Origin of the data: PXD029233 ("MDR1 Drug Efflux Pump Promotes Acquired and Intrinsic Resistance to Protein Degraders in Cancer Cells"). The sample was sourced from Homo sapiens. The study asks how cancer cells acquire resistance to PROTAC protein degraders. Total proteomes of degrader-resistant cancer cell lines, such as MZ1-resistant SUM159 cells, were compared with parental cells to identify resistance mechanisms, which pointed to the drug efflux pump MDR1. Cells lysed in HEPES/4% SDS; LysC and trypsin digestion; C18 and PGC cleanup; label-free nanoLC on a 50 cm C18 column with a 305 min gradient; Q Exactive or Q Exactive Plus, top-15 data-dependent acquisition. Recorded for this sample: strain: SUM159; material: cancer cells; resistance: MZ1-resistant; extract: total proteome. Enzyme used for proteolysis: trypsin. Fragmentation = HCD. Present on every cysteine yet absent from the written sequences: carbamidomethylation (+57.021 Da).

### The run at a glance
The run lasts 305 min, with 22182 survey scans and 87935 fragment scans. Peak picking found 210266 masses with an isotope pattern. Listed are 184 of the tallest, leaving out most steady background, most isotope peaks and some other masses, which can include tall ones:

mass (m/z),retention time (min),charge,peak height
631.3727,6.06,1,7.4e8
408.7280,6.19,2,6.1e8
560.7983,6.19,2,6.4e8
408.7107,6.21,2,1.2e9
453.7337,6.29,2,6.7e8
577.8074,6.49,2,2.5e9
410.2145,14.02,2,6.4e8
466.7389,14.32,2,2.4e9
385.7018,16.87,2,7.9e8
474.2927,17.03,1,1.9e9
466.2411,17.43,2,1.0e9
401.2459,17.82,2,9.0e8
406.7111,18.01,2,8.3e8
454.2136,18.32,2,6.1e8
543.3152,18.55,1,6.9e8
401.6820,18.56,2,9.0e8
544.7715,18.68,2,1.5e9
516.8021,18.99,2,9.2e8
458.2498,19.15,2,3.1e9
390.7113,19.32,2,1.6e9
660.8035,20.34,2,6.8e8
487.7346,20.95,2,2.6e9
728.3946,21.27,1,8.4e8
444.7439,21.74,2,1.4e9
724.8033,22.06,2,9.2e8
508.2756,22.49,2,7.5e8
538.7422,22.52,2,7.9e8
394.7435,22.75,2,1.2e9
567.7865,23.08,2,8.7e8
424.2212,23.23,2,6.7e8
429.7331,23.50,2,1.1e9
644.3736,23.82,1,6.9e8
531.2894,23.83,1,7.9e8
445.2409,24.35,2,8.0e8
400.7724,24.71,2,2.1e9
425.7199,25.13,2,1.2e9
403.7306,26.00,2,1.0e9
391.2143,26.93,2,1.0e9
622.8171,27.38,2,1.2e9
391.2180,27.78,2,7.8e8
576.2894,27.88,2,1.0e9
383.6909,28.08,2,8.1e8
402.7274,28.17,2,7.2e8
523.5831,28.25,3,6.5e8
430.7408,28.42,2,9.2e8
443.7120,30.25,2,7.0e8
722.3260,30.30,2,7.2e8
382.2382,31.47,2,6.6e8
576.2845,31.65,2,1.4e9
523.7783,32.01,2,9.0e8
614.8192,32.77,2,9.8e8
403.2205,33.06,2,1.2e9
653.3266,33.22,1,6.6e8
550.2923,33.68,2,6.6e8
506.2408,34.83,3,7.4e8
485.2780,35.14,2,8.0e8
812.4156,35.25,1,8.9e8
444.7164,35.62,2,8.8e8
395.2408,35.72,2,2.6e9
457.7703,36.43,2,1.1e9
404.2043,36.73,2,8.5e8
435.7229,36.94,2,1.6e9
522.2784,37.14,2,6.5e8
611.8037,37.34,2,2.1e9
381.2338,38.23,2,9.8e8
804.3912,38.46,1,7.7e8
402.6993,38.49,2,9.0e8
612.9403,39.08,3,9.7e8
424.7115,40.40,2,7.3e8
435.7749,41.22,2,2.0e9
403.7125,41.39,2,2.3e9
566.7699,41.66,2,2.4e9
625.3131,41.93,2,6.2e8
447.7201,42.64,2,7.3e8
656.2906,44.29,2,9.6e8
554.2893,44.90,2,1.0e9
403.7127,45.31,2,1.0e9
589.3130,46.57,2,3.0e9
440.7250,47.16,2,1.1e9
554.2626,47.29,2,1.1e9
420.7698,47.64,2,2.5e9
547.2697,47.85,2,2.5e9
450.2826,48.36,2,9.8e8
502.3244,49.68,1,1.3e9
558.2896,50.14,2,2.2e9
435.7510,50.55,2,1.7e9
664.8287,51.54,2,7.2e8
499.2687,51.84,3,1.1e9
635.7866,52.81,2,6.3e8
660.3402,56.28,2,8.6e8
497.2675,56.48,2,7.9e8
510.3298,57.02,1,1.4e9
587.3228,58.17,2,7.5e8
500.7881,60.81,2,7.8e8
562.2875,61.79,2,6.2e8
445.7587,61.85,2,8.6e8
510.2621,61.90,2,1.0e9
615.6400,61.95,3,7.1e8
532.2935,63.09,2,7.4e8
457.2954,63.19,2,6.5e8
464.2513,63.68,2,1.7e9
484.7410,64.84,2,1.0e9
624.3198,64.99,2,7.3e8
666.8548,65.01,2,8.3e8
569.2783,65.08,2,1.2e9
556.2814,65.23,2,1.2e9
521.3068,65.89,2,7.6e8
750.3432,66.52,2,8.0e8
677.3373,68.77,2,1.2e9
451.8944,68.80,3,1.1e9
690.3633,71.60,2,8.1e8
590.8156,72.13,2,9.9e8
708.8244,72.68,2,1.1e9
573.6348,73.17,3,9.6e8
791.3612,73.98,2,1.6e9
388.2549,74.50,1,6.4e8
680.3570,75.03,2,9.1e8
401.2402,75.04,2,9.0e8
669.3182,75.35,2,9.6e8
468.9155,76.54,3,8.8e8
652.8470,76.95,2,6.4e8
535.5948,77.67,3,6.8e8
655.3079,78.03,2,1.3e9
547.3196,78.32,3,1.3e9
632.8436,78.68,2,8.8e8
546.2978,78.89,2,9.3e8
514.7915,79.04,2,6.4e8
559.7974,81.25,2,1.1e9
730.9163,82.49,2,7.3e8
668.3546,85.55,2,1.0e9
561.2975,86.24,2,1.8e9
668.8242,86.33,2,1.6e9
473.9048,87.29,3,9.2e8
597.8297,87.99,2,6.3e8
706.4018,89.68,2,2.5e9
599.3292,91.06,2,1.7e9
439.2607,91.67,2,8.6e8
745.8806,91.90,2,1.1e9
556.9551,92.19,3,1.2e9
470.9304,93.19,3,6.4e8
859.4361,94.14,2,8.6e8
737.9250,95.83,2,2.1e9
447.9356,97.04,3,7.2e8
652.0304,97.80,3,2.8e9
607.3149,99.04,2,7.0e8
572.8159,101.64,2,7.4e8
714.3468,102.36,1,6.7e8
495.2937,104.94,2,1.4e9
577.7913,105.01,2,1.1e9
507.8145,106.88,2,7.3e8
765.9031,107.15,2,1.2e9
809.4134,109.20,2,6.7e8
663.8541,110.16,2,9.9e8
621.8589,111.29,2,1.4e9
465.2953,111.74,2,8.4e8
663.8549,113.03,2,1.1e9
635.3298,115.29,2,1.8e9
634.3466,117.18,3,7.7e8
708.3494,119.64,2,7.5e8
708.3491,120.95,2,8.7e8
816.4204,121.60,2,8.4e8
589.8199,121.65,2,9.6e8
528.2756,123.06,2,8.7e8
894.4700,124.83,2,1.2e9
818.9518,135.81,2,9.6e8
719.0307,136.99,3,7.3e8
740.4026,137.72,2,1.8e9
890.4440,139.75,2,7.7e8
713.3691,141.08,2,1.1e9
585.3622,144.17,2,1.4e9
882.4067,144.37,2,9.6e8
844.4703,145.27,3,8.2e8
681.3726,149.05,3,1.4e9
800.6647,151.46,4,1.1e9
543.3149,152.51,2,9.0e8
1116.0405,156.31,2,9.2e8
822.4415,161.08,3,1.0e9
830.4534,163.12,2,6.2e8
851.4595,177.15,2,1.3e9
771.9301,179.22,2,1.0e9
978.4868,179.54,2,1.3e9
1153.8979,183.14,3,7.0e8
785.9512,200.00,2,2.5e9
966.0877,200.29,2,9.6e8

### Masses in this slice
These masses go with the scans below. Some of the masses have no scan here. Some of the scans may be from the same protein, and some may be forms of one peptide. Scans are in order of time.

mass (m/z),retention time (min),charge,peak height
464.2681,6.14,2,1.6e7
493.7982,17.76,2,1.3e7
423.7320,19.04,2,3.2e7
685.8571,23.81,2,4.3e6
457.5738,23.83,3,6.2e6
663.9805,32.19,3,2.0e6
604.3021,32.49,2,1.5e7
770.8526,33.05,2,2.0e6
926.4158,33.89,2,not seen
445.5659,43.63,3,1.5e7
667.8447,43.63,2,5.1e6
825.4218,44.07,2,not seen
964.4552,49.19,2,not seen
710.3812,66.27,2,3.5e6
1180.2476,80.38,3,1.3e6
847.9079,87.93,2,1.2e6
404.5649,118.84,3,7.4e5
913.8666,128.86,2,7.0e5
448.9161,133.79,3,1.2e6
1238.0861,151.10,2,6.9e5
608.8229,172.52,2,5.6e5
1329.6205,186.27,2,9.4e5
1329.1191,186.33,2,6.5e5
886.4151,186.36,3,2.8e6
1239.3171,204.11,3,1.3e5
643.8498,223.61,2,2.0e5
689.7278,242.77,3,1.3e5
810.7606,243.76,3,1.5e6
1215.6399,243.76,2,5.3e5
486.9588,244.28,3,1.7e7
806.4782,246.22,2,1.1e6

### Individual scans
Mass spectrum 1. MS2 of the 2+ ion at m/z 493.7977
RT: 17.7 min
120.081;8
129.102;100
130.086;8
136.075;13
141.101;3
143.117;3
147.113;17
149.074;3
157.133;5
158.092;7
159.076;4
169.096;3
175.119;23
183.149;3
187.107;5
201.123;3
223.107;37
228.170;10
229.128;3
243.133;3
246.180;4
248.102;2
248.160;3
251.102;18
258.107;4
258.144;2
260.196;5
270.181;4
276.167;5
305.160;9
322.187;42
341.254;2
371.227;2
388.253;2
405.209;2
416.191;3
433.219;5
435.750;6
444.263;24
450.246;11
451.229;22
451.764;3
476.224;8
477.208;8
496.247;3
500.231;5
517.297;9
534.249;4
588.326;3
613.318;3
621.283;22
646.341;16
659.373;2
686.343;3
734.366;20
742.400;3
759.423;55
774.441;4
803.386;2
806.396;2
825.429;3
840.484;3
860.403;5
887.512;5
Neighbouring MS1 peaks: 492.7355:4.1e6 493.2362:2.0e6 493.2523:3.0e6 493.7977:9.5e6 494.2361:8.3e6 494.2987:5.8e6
Best candidate: VKLEEQLK (prob. 99%)
Interpreted peaks:
129.10: y(1)-H2O
130.09: y(1)-NH3
147.11: y(1)
228.17: b(2)
260.20: y(2)
341.25: b(3)
371.23: y(3)-NH3
388.25: y(3)
435.75: y(7)-NH3^2
444.26: y(7)^2
500.23: int(LEEQ)
517.30: y(4)
646.34: y(5)
742.40: y(6)-NH3
759.42: y(6)
840.48: b(7)
887.51: y(7)

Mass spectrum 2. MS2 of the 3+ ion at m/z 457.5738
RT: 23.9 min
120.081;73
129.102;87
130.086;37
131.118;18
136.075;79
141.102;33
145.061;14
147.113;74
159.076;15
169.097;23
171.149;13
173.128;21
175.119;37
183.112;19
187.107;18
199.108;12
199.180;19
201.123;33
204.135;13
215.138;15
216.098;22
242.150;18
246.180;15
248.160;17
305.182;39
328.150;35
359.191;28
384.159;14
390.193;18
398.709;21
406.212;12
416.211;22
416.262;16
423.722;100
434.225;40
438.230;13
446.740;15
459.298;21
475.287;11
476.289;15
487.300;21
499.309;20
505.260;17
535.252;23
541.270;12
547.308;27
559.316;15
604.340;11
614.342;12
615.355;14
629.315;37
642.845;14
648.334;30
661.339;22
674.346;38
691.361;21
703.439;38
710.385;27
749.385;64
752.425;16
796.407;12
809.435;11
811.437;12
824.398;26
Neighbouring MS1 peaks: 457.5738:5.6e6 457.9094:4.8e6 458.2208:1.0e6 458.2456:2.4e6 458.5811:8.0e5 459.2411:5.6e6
Best candidate: LNRYNYIEGTK (prob. 99%)
Interpreted peaks:
129.10: y(1)-H2O
130.09: y(1)-NH3
136.08: Imm-Y
147.11: y(1)
248.16: y(2)
305.18: y(3)
416.21: y(4)-H2O
434.23: y(4)
547.31: b(4)
629.32: y(10)^2
661.34: b(5)
710.39: y(6)
796.41: a(6)
824.40: b(6)

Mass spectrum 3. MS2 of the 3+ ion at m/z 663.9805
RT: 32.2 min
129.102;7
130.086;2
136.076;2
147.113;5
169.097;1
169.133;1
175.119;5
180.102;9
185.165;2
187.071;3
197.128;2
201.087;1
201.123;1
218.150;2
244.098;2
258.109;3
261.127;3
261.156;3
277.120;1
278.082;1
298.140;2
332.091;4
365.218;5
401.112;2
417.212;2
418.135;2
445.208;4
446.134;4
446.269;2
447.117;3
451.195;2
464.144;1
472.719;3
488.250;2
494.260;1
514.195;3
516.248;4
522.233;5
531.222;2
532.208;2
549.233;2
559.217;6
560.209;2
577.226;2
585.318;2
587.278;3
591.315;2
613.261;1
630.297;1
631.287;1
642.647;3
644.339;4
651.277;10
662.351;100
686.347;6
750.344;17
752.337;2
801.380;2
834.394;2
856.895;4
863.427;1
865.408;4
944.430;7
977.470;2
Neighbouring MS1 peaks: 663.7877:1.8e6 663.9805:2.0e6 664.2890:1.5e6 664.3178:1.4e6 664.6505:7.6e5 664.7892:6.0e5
Best candidate: LM[+15.9949]QDDNRGLEQGIQDNK (prob. 90%)
Interpreted peaks:
129.10: y(1)-H2O
130.09: y(1)-NH3
147.11: y(1)
197.13: b(2)-CH4SO
261.13: b(2)
261.16: y(2)
642.65: precursor-CH4SO^3
686.35: y(12)^2
801.38: y(14)^2

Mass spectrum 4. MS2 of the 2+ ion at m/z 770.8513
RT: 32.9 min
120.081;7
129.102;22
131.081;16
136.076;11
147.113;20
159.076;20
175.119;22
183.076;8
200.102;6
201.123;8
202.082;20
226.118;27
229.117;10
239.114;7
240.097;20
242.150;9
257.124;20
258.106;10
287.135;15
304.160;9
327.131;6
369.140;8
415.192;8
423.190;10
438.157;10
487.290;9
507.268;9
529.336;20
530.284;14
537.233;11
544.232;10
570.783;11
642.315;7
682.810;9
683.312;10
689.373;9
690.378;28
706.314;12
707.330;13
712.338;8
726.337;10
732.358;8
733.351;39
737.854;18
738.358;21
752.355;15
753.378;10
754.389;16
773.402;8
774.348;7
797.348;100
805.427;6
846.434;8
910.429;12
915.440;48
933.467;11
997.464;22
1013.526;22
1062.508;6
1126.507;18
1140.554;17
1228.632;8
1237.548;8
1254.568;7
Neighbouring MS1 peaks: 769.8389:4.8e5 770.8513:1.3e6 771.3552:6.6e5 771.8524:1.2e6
Best candidate: SAQQESLPYNM[+15.9949]EK (prob. 99%)
Interpreted peaks:
129.10: y(1)-H2O
131.08: a(2)
136.08: Imm-Y
147.11: y(1)
159.08: b(2)
287.14: b(3)
415.19: b(4)
423.19: y(3)
537.23: y(4)
544.23: b(5)
682.81: y(11)-H2O^2
683.31: y(11)-H2O^2 13C
726.34: b(7)-H2O
733.35: y(6)-CH4SO
797.35: y(6)
846.43: y(7)-CH4SO
910.43: y(7)
933.47: y(8)-CH4SO
997.46: y(8)
1062.51: y(9)-CH4SO
1126.51: y(9)
1237.55: y(10)-NH3
1254.57: y(10)

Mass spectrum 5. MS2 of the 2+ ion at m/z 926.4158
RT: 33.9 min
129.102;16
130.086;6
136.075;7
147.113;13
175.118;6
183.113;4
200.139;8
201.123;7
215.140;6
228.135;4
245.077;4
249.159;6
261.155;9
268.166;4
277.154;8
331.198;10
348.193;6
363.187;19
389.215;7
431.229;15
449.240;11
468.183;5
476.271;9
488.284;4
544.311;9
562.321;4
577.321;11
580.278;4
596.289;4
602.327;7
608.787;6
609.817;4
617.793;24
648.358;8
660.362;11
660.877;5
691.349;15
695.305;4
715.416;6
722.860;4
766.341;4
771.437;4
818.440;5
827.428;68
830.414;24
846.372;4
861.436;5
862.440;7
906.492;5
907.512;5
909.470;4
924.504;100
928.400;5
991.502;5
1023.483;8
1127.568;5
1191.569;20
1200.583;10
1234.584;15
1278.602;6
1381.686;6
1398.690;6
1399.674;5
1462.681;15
Best candidate: EANNGSSPAGSLADAM[+15.9949]SQK at M+1 (prob. 85%); other (prob. 15%)
Interpreted peaks:
129.10: y(1)-H2O
130.09: y(1)-NH3
147.11: y(1)
468.18: b(5)-H2O
580.28: y(5)
596.29: y(12)^2
695.31: y(6)
766.34: y(7)
1023.48: y(10)
1127.57: y(12)-CH4SO
1191.57: y(12)
1278.60: y(13)

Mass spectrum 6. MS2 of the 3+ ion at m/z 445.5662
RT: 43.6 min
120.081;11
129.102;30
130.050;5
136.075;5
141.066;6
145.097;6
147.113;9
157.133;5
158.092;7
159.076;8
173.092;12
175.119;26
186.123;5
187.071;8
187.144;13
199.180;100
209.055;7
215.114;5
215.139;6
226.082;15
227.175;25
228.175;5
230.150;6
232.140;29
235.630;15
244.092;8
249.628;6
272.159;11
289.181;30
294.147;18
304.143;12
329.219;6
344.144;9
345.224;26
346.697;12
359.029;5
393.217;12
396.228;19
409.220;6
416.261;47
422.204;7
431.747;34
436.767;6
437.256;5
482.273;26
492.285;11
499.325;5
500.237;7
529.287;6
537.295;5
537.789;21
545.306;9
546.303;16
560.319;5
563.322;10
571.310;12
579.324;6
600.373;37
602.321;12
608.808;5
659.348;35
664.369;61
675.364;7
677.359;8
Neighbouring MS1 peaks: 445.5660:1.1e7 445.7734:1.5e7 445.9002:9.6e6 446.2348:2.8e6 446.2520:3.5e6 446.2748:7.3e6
Best candidate: ENQTAVDVFRR (prob. 99%)
Interpreted peaks:
120.08: Imm-F
158.09: y(1)-NH3
175.12: y(1)
226.08: b(2)-H2O
244.09: b(2)
272.16: int(TAV)
289.18: y(4)^2
346.70: y(5)^2
396.23: y(6)^2
431.75: y(7)^2
482.27: y(8)^2
537.30: y(9)-H2O^2
537.79: y(9)-NH3^2
546.30: y(9)^2

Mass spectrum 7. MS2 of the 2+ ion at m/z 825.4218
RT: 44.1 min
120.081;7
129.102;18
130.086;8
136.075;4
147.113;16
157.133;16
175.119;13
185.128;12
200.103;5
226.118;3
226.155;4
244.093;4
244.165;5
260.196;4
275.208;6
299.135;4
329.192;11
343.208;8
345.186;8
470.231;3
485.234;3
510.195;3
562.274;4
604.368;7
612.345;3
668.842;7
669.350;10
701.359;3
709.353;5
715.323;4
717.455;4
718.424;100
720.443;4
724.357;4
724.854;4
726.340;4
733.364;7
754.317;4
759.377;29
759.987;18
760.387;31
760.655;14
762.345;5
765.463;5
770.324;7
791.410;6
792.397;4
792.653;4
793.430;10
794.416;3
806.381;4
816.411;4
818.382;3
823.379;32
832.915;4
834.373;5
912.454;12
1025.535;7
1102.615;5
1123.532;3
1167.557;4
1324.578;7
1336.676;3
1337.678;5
Best candidate: AIESM[+15.9949]EQQLSELKK (prob. 99%)
Interpreted peaks:
129.10: y(1)-H2O
130.09: y(1)-NH3
147.11: y(1)
157.13: a(2)
185.13: b(2)
275.21: y(2)
604.37: y(5)
668.84: y(11)^2
717.46: y(6)
724.36: y(12)-H2O^2
724.85: y(12)-NH3^2
733.36: y(12)^2
793.43: precursor-CH4SO^2
1102.62: y(9)
1336.68: y(11)
1337.68: y(11) 13C

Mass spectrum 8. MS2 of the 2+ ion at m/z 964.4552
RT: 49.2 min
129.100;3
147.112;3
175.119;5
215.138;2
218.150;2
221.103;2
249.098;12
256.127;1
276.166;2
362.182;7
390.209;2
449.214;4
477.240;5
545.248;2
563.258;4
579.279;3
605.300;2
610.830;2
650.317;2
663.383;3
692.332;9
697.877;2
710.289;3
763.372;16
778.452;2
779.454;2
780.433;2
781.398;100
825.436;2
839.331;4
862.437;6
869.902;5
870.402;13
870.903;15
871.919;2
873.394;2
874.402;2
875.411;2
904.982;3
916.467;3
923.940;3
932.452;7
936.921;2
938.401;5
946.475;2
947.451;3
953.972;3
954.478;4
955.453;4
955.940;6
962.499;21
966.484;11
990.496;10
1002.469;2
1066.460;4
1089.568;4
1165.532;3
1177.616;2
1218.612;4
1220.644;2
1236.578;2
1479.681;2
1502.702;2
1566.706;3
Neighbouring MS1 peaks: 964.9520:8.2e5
Best candidate: [-17.0265]-QHLSNM[+15.9949]EVQVASQSSQR (prob. 99%)
Interpreted peaks:
175.12: y(1)
221.10: a(2)
249.10: b(2)
362.18: b(3)
390.21: y(3)
449.21: b(4)
477.24: y(4)
545.25: b(5)-H2O
563.26: b(5)
605.30: y(5)
692.33: y(6)
710.29: b(6)
763.37: y(7)
839.33: b(7)
862.44: y(8)
874.40: b(8)-CH4SO
875.41: b(8)-CH4SO 13C
932.45: precursor-CH4SO^2
938.40: b(8)
955.45: precursor-H2O^2
955.94: precursor-NH3^2
990.50: y(9)
1002.47: b(9)-CH4SO
1066.46: b(9)
1089.57: y(10)
1165.53: b(10)
1218.61: y(11)
1236.58: b(11)
1479.68: y(13)
1566.71: y(14)

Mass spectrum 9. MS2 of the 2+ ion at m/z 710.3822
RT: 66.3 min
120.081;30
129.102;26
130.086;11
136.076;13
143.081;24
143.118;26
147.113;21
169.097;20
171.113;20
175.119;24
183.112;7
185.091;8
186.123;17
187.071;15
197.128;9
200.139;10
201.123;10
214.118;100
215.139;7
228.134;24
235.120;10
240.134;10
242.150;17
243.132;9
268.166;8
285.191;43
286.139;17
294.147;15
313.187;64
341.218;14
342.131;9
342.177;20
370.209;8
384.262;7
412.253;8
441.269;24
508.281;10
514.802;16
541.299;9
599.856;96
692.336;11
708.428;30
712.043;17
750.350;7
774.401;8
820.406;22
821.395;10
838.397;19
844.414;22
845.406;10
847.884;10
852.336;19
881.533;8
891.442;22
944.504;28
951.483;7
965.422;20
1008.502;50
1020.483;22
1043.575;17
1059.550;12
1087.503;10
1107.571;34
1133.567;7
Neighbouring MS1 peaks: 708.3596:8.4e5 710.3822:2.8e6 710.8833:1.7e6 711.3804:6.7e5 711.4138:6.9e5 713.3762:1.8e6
Best candidate: AAAVVGINSETIM[+15.9949]K (prob. 99%)
Interpreted peaks:
129.10: y(1)-H2O
130.09: y(1)-NH3
143.08: b(2)
147.11: y(1)
186.12: a(3)
214.12: b(3)
242.15: int(AAV)
285.19: a(4)
294.15: y(2)
313.19: b(4)
341.22: int(AAVV)
384.26: a(5)
412.25: b(5)
508.28: y(4)
774.40: y(7)-CH4SO
838.40: y(7)
944.50: y(9)-CH4SO
951.48: y(8)
1008.50: y(9)
1043.58: y(10)-CH4SO
1107.57: y(10)

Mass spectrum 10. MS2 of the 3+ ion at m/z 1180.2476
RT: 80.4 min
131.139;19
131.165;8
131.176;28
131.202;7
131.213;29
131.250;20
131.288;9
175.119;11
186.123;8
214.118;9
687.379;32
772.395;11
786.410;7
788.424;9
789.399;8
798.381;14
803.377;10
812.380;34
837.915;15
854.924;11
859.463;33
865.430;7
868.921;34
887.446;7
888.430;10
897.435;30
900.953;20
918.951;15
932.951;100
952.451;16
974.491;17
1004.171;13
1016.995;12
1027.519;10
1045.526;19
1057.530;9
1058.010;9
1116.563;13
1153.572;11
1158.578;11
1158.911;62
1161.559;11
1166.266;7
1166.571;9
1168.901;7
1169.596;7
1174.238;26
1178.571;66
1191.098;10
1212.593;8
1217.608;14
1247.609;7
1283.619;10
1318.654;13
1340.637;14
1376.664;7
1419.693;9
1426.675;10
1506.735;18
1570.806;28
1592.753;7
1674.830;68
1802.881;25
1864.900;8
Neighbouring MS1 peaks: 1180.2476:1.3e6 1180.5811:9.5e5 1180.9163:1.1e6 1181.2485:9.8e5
Best candidate: NVLSDSRPAM[+15.9949]APGSSHLGAPASTTTAADATPSGSLAR (prob. 99%)
Interpreted peaks:
175.12: y(1)
186.12: a(2)
214.12: b(2)
687.38: y(7)
772.40: b(7)
788.42: y(8)
789.40: y(17)^2
803.38: b(16)-H2O^2
812.38: b(16)^2
837.92: y(18)^2
859.46: y(9)
868.92: b(17)^2
888.43: b(18)-H2O^2
897.44: b(18)^2
932.95: b(19)^2
974.49: y(10)
1017.00: b(21)^2
1027.52: y(11)-H2O
1045.53: y(11)
1116.56: y(12)
1158.91: precursor-CH4SO^3
1161.56: b(24)^2
1174.24: precursor-H2O^3
1191.10: y(26)^2
1217.61: y(13)
1247.61: b(26)^2
1318.65: y(14)
1340.64: b(28)^2
1419.69: y(15)
1426.68: b(30)^2
1506.74: y(16)
1674.83: y(18)
1802.88: y(20)
1864.90: b(19)

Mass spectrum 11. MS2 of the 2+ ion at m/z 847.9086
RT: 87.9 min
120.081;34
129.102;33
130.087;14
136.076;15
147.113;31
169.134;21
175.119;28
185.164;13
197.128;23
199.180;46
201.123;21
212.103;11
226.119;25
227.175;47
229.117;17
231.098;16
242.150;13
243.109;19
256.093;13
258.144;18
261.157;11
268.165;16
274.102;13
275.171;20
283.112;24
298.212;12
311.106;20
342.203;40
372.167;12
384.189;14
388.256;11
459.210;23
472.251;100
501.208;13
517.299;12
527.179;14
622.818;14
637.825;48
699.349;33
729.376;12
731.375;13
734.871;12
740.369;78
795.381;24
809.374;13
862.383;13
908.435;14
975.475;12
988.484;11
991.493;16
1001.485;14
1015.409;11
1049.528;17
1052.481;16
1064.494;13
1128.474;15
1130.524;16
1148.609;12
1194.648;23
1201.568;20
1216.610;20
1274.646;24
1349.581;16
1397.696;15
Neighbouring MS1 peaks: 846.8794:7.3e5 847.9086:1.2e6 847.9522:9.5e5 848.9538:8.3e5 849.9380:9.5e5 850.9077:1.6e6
Best candidate: EGSFPQGQLSM[+15.9949]LQEK (prob. 90%)
Interpreted peaks:
120.08: Imm-F
129.10: y(1)-H2O
130.09: y(1)-NH3
147.11: y(1)
256.09: b(3)-H2O
258.14: y(2)-H2O
274.10: b(3)
517.30: y(4)
637.83: y(11)^2
975.48: y(8)-NH3
1049.53: y(9)
1274.65: y(11)

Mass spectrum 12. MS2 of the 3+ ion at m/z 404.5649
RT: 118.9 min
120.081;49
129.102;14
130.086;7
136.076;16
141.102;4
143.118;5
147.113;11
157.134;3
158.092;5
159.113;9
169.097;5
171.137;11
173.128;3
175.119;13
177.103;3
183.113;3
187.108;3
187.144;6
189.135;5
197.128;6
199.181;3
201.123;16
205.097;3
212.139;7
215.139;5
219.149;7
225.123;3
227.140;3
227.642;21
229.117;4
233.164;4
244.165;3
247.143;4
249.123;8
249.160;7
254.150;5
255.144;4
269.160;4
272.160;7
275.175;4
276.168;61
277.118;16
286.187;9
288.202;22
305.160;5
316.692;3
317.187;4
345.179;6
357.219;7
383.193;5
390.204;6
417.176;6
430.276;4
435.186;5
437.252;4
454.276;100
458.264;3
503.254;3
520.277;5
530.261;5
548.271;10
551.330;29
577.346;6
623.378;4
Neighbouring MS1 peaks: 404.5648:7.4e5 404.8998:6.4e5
Best candidate: ALSTFLFGSIR (prob. 60%); other (prob. 40%)
Interpreted peaks:
120.08: Imm-F
157.13: a(2)
158.09: y(1)-NH3
175.12: y(1)
244.17: a(3)
254.15: b(3)-H2O
272.16: b(3)
288.20: y(2)
357.22: y(3)-H2O
520.28: b(5)

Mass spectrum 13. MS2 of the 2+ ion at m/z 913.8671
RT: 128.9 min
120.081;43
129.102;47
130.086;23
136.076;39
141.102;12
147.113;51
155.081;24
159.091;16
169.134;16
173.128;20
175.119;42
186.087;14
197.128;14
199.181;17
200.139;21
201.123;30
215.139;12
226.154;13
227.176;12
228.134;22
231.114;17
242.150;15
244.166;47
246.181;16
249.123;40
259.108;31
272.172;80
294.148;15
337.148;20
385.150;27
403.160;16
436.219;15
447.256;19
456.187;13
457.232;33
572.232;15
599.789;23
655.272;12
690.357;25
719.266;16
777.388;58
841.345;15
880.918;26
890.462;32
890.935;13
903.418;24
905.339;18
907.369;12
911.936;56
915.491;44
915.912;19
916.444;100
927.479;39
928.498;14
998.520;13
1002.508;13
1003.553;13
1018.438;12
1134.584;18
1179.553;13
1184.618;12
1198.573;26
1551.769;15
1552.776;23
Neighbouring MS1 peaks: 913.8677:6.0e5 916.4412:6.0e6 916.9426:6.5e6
Best candidate: EFGSADSDLWM[+15.9949]DYM[+15.9949]K (prob. 90%)
Interpreted peaks:
120.08: Imm-F
129.10: y(1)-H2O
130.09: y(1)-NH3
136.08: Imm-Y
147.11: y(1)
159.09: Imm-W
249.12: a(2)
259.11: b(2)-H2O
294.15: y(2)
403.16: b(4)-H2O
572.23: y(4)
655.27: y(5)-CH4SO
719.27: y(5)
841.35: y(6)-CH4SO
905.34: y(6)
1018.44: y(7)

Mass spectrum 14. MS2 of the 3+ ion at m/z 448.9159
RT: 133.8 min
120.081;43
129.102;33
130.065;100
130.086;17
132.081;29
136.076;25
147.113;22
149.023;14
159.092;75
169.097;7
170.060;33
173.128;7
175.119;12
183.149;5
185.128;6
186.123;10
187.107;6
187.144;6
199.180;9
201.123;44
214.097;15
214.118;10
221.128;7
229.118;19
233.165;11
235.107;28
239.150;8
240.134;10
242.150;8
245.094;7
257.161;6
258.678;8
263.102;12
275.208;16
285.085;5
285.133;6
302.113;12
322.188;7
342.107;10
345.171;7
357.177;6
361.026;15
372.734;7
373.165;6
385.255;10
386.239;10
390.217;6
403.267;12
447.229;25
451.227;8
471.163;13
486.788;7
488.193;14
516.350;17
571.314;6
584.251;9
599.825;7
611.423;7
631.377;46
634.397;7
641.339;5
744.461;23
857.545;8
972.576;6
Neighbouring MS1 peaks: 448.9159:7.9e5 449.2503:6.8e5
Best candidate: WWDIIDIQKK (prob. 99%)
Interpreted peaks:
129.10: y(1)-H2O
130.09: y(1)-NH3
147.11: y(1)
159.09: Imm-W
258.68: y(4)^2
275.21: y(2)
345.17: a(2)
357.18: int(DIQ)
372.73: y(6)^2
373.17: b(2)
385.26: y(3)-H2O
386.24: y(3)-NH3
403.27: y(3)
486.79: y(8)^2
488.19: b(3)
516.35: y(4)
571.31: y(9)-NH3^2
631.38: y(5)
744.46: y(6)
857.55: y(7)
972.58: y(8)

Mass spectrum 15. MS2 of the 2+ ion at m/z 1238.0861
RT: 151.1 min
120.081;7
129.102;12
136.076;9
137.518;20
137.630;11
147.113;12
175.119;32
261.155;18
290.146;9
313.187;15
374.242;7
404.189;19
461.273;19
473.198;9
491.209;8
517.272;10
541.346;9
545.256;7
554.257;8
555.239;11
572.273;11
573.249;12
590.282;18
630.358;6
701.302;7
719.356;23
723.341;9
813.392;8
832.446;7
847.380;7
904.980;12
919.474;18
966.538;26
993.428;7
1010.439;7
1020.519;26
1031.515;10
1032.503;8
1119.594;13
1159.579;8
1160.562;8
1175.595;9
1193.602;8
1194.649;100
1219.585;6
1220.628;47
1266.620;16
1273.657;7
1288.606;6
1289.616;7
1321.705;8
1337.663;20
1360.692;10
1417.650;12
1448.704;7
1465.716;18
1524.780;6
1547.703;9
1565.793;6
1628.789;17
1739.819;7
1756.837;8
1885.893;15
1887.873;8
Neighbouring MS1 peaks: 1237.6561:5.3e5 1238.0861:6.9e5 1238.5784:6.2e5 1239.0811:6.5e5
Best candidate: TSTSNVEQYQAM[+15.9949]VTSLEESLNK (prob. 99%)
Interpreted peaks:
129.10: y(1)-H2O
136.08: Imm-Y
147.11: y(1)
261.16: y(2)
374.24: y(3)
461.27: y(4)
473.20: b(5)-H2O
491.21: b(5)
572.27: b(6)-H2O
573.25: b(6)-NH3
590.28: b(6)
701.30: b(7)-H2O
719.36: y(6)
832.45: y(7)
847.38: b(8)
919.47: y(8)
993.43: b(9)-NH3
1010.44: b(9)
1020.52: y(9)
1119.59: y(10)
1266.62: y(11)
1273.66: y(12)-CH4SO
1337.66: y(12)
1448.70: y(13)-NH3
1465.72: y(13)
1628.79: y(14)
1739.82: y(15)-NH3
1756.84: b(16)
1885.89: y(16)

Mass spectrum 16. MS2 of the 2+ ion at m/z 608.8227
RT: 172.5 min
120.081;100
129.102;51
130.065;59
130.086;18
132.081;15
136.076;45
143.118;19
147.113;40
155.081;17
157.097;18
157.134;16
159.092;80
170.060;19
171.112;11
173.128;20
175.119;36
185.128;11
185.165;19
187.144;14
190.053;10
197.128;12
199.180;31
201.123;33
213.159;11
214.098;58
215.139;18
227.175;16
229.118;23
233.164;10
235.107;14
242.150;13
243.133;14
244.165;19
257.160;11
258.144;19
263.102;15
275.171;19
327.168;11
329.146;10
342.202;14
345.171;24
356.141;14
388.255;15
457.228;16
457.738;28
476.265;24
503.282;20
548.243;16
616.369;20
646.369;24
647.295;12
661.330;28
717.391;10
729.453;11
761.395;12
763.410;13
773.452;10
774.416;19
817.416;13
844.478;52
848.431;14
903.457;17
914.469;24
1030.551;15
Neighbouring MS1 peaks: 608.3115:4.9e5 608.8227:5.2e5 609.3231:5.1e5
Relative to scan 14, the neutral mass is about 128.10 Da lighter. Shared peaks include that scan's y(1). Moved by the same mass: scan 14's y(3) to 275.17 (y(2) here), y(4) to 388.26 (y(3) here), y(5) to 503.28 (y(4) here), y(6) to 616.37 (y(5) here), y(7) to 729.45 (y(6) here).
Best candidate: WWDIIDIQK (prob. 99%)
Interpreted peaks:
129.10: y(1)-H2O
130.09: y(1)-NH3
147.11: y(1)
159.09: Imm-W
257.16: y(2)-H2O
258.14: y(2)-NH3
275.17: y(2)
342.20: int(DII)
345.17: a(2)
388.26: y(3)
457.23: int(DIID)
503.28: y(4)
616.37: y(5)
729.45: y(6)
844.48: y(7)
1030.55: y(8)

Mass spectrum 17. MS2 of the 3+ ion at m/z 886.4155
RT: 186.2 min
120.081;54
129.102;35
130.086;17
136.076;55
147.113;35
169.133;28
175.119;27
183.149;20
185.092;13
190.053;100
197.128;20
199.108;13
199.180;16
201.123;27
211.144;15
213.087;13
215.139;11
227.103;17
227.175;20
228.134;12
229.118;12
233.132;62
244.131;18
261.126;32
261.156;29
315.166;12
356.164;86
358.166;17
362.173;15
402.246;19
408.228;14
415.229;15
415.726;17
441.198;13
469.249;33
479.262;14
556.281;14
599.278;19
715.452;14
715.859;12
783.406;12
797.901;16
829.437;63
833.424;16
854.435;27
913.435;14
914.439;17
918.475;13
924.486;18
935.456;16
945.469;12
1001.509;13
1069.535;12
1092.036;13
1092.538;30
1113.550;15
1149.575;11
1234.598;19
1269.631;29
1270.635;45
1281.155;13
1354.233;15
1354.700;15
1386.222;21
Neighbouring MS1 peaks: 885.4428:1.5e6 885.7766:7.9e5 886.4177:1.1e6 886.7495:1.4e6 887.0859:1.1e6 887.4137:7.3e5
Best candidate: [+42.0106]-M[+15.9949]ENSTTTISREELEELQEAFNK (prob. 90%)
Interpreted peaks:
120.08: Imm-F
129.10: y(1)-H2O
130.09: y(1)-NH3
147.11: y(1)
190.05: b(1)
244.13: y(2)-NH3
261.16: y(2)
408.23: y(3)
479.26: y(4)
1069.54: y(18)^2
1234.60: y(21)^2

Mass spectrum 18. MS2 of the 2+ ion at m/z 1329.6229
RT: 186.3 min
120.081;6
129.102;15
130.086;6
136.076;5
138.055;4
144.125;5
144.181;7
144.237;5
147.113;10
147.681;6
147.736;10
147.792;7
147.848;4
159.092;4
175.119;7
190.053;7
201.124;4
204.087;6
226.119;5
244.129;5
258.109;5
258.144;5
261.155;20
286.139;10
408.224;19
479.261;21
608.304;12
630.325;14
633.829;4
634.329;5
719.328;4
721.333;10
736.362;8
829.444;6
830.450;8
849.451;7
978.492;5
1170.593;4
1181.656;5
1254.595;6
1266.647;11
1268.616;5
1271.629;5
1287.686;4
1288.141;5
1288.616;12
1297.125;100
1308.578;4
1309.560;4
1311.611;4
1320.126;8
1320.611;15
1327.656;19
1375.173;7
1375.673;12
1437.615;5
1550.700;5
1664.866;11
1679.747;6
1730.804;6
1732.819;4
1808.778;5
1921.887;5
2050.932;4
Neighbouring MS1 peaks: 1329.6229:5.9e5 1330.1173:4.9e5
Best candidate: [+43.0058]-M[+15.9949]ENSTTTISREELEELQEAFNK (prob. 35%); other (prob. 65%)
Interpreted peaks:
120.08: Imm-F
129.10: y(1)-H2O
130.09: y(1)-NH3
147.11: y(1)
244.13: y(2)-NH3
261.16: y(2)
408.22: y(3)
479.26: y(4)
608.30: y(5)
736.36: y(6)
849.45: y(7)
978.49: y(8)
1309.56: b(11)
1320.61: precursor-H2O^2
2050.93: b(17)

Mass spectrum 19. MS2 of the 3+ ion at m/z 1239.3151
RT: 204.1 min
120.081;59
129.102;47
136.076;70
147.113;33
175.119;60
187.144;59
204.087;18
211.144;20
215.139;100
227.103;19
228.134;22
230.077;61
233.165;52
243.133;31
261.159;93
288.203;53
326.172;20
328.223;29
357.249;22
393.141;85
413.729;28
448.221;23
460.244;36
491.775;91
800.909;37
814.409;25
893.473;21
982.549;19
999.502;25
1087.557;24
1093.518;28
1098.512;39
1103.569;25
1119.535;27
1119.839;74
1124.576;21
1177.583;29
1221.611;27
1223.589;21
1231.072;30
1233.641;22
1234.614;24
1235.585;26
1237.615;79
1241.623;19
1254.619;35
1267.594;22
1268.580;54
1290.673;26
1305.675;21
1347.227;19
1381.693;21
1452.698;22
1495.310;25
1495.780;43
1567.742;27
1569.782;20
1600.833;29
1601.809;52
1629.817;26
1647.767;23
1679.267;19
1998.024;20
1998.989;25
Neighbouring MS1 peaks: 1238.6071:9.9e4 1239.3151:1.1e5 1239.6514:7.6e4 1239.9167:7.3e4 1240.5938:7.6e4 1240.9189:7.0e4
Best candidate: TLLEGPDPAELLLM[+15.9949]GSYLGKPGPPQPAAAPEGQDLR at M+1 (prob. 90%)
Interpreted peaks:
136.08: Imm-Y
175.12: y(1)
187.14: a(2)
215.14: b(2)
288.20: y(2)
328.22: b(3)
800.91: y(16)^2
814.41: y(7)
893.47: y(18)^2
1103.57: y(22)^2
1124.58: y(11)
1233.64: y(24)^2
1234.61: y(12)-H2O
1235.59: y(12)-NH3
1600.83: y(16)
1629.82: y(32)^2

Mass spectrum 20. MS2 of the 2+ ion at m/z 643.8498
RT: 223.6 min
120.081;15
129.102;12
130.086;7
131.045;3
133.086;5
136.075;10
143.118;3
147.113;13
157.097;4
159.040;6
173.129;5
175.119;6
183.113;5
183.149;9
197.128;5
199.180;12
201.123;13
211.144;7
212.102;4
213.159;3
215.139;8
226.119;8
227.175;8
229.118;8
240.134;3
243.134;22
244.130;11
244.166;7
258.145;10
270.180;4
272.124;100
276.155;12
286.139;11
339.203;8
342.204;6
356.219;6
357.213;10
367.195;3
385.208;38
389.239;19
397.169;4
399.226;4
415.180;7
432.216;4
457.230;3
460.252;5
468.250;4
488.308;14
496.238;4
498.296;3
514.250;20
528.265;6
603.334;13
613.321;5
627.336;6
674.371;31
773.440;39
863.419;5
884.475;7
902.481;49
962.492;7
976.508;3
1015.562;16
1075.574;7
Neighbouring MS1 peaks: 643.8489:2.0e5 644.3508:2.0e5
Best candidate: [+43.0058]-DLLEVADVLEK (prob. 85%); other (prob. 15%)
Interpreted peaks:
129.10: y(1)-H2O
130.09: y(1)-NH3
131.05: a(1)
147.11: y(1)
159.04: b(1)
199.18: int(LL-CO)
201.12: int(EV-CO)
213.16: int(VL)
215.14: int(LE-CO)
227.18: int(LL)
229.12: int(EV)
243.13: int(LE)
244.13: a(2)
258.15: y(2)-H2O
272.12: b(2)
276.16: y(2)
286.14: int(VAD)
342.20: int(LEV)
356.22: int(LLE)
357.21: a(3)
367.20: b(3)-H2O
385.21: b(3)
389.24: y(3)
399.23: int(ADVL)
415.18: int(EVAD)
457.23: int(DVLE)
488.31: y(4)
496.24: b(4)-H2O
514.25: b(4)
603.33: y(5)
613.32: b(5)
674.37: y(6)
773.44: y(7)
884.48: y(8)-H2O
902.48: y(8)
1015.56: y(9)

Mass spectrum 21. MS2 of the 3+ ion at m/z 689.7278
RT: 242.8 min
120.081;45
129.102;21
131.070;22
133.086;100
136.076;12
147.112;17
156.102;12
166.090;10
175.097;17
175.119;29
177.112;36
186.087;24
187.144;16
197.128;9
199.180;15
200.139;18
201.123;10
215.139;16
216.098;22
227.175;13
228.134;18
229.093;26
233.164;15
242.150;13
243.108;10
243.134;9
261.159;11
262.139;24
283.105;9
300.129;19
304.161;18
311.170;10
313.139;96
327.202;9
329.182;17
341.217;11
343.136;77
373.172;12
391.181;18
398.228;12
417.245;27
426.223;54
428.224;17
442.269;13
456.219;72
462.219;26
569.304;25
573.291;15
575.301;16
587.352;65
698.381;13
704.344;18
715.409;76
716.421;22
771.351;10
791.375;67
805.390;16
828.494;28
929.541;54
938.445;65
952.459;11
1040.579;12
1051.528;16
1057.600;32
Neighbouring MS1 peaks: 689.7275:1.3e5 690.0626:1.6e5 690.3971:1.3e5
Best candidate: [+43.0058]-GQNLLLTNLQTIQGILER (prob. 85%); other (prob. 15%)
Interpreted peaks:
175.12: y(1)
229.09: b(2)
304.16: y(2)
311.17: int(LTN-H2O)
329.18: int(LTN)
341.22: int(NLL)
343.14: b(3)
417.25: y(3)
428.22: a(4)
442.27: int(LLTN)
456.22: b(4)
569.30: b(5)
587.35: y(5)
698.38: y(6)-NH3
715.41: y(6)
828.49: y(7)
929.54: y(8)
1040.58: y(9)-NH3
1057.60: y(9)

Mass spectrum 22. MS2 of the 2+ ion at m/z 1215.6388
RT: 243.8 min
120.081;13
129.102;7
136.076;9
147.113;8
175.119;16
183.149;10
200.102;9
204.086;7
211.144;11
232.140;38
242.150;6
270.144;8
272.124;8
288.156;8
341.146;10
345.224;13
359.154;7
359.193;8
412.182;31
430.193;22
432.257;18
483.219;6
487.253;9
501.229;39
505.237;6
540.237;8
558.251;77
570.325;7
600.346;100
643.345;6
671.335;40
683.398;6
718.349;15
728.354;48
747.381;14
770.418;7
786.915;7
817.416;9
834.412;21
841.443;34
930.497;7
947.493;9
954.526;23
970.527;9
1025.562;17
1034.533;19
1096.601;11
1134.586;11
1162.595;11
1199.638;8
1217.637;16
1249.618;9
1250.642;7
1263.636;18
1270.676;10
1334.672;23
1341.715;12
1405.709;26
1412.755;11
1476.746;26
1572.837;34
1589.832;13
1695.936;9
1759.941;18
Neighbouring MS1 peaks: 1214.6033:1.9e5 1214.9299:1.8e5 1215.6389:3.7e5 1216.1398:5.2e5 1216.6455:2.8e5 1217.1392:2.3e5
Best candidate: [+43.0058]-DLSAAGIGLLAAATQSLSM[+15.9949]PASLGR (prob. 90%)
Interpreted peaks:
175.12: y(1)
200.10: int(AAG)
232.14: y(2)
242.15: int(AGI)
270.14: int(SLS-H2O)
272.12: b(2)
288.16: int(SLS)
341.15: b(3)-H2O
345.22: y(3)
359.15: b(3)
412.18: b(4)-H2O
430.19: b(4)
432.26: y(4)
483.22: b(5)-H2O
501.23: b(5)
540.24: b(6)-H2O
558.25: b(6)
600.35: y(6)
643.35: a(7)
671.34: b(7)
728.35: b(8)
747.38: y(7)
770.42: y(8)-CH4SO
834.41: y(8)
841.44: b(9)
947.49: y(9)
954.53: b(10)
970.53: y(10)-CH4SO
1025.56: b(11)
1034.53: y(10)
1096.60: b(12)
1162.60: y(11)
1199.64: y(12)-CH4SO
1263.64: y(12)
1270.68: y(13)-CH4SO
1334.67: y(13)
1341.72: y(14)-CH4SO
1405.71: y(14)
1412.76: y(15)-CH4SO
1476.75: y(15)
1589.83: y(16)
1695.94: y(18)-CH4SO
1759.94: y(18)

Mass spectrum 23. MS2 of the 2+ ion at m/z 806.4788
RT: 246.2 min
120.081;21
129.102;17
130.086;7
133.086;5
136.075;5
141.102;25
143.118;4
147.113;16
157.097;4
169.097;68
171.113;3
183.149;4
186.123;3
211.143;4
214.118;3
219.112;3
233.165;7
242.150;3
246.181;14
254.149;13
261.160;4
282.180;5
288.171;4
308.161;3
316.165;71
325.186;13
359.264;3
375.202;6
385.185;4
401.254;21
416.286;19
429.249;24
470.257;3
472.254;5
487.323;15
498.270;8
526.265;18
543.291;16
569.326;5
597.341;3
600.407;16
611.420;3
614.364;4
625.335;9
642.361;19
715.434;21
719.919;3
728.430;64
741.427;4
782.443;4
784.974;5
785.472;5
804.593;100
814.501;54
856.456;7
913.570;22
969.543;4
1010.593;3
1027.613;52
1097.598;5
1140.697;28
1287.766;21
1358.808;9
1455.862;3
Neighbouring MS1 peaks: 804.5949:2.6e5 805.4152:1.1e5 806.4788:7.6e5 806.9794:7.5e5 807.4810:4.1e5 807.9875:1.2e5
Best candidate: [+43.0058]-IPAFLNVVDIAGLVK (prob. 85%); other (prob. 15%)
Interpreted peaks:
120.08: Imm-F
129.10: a(1)
130.09: y(1)-NH3
141.10: int(PA-CO)
143.12: int(GL-CO)
147.11: y(1)
157.10: b(1)
169.10: int(PA)
171.11: int(GL)
186.12: int(NV-CO)
214.12: int(NV)
219.11: int(AF)
233.17: int(FL-CO)
242.15: int(IAG)
246.18: y(2)
254.15: b(2)
261.16: int(FL)
316.17: int(PAF)
325.19: b(3)
359.26: y(3)
375.20: int(FLN)
416.29: y(4)
429.25: int(PAFL)
472.25: b(4)
487.32: y(5)
543.29: int(PAFLN)
600.41: y(6)
642.36: int(PAFLNV)
715.43: y(7)
719.92: y(14)-NH3^2
728.43: y(14)^2
814.50: y(8)
913.57: y(9)
1010.59: y(10)-NH3
1027.61: y(10)
1140.70: y(11)
1287.77: y(12)
1358.81: y(13)
1455.86: y(14)

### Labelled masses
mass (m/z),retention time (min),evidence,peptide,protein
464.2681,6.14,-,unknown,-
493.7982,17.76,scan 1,VKLEEQLK,GRPEL1
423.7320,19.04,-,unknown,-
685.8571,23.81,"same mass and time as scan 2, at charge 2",LNRYNYIEGTK,CNDP2
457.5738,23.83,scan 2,LNRYNYIEGTK,CNDP2
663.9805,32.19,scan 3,LM[+15.9949]QDDNRGLEQGIQDNK,MAN2A1
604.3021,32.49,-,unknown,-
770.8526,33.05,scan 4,SAQQESLPYNM[+15.9949]EK,MIA3
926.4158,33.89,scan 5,EANNGSSPAGSLADAM[+15.9949]SQK at M+1,STAT5B
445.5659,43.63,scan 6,ENQTAVDVFRR,RHEB
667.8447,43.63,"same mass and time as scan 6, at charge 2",ENQTAVDVFRR,RHEB
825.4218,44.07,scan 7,AIESM[+15.9949]EQQLSELKK,TPR
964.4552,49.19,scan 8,[-17.0265]-QHLSNM[+15.9949]EVQVASQSSQR,TPR
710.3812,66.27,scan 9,AAAVVGINSETIM[+15.9949]K,MTHFD2
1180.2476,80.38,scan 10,NVLSDSRPAM[+15.9949]APGSSHLGAPASTTTAADATPSGSLAR,CORO1B
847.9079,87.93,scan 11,EGSFPQGQLSM[+15.9949]LQEK,MAN2A1
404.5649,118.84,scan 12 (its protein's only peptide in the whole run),ALSTFLFGSIR (uncertain),"MRPL36, if the peptide is right (rests on one peptide)"
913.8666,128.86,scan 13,EFGSADSDLWM[+15.9949]DYM[+15.9949]K,UTP6
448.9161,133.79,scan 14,WWDIIDIQKK,MAN2A1
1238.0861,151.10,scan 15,TSTSNVEQYQAM[+15.9949]VTSLEESLNK,TPR
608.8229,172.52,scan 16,WWDIIDIQK,MAN2A1
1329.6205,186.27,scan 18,[+43.0058]-M[+15.9949]ENSTTTISREELEELQEAFNK (only a guess),"PLS1, if the peptide is right"
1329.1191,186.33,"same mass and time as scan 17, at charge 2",[+42.0106]-M[+15.9949]ENSTTTISREELEELQEAFNK,PLS1
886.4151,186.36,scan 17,[+42.0106]-M[+15.9949]ENSTTTISREELEELQEAFNK,PLS1
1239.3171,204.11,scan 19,TLLEGPDPAELLLM[+15.9949]GSYLGKPGPPQPAAAPEGQDLR at M+1,POM121
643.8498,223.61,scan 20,[+43.0058]-DLLEVADVLEK,GRPEL1
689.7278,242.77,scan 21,[+43.0058]-GQNLLLTNLQTIQGILER,TPR
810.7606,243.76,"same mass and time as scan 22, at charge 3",[+43.0058]-DLSAAGIGLLAAATQSLSM[+15.9949]PASLGR,MATR3
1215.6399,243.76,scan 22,[+43.0058]-DLSAAGIGLLAAATQSLSM[+15.9949]PASLGR,MATR3
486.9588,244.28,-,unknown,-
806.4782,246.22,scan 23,[+43.0058]-IPAFLNVVDIAGLVK,OLA1

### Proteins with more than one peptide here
- Scans 1 and 20: 2 peptides of GrpE protein homolog 1, mitochondrial (GRPEL1, Q9HAV7). These scans cover residues 65-72 and 110-120 of its 217 residues.
- Scans 3, 11, 14 and 16: 4 peptides of Alpha-mannosidase 2 (MAN2A1, Q16706). These scans cover residues 40-54, 222-231 and 958-974 of its 1144 residues.
- Scans 7, 8, 15 and 21: 4 peptides of Nucleoprotein TPR (TPR, P12270). These scans cover residues 811-828, 906-922, 957-978 and 1025-1038 of its 2363 residues.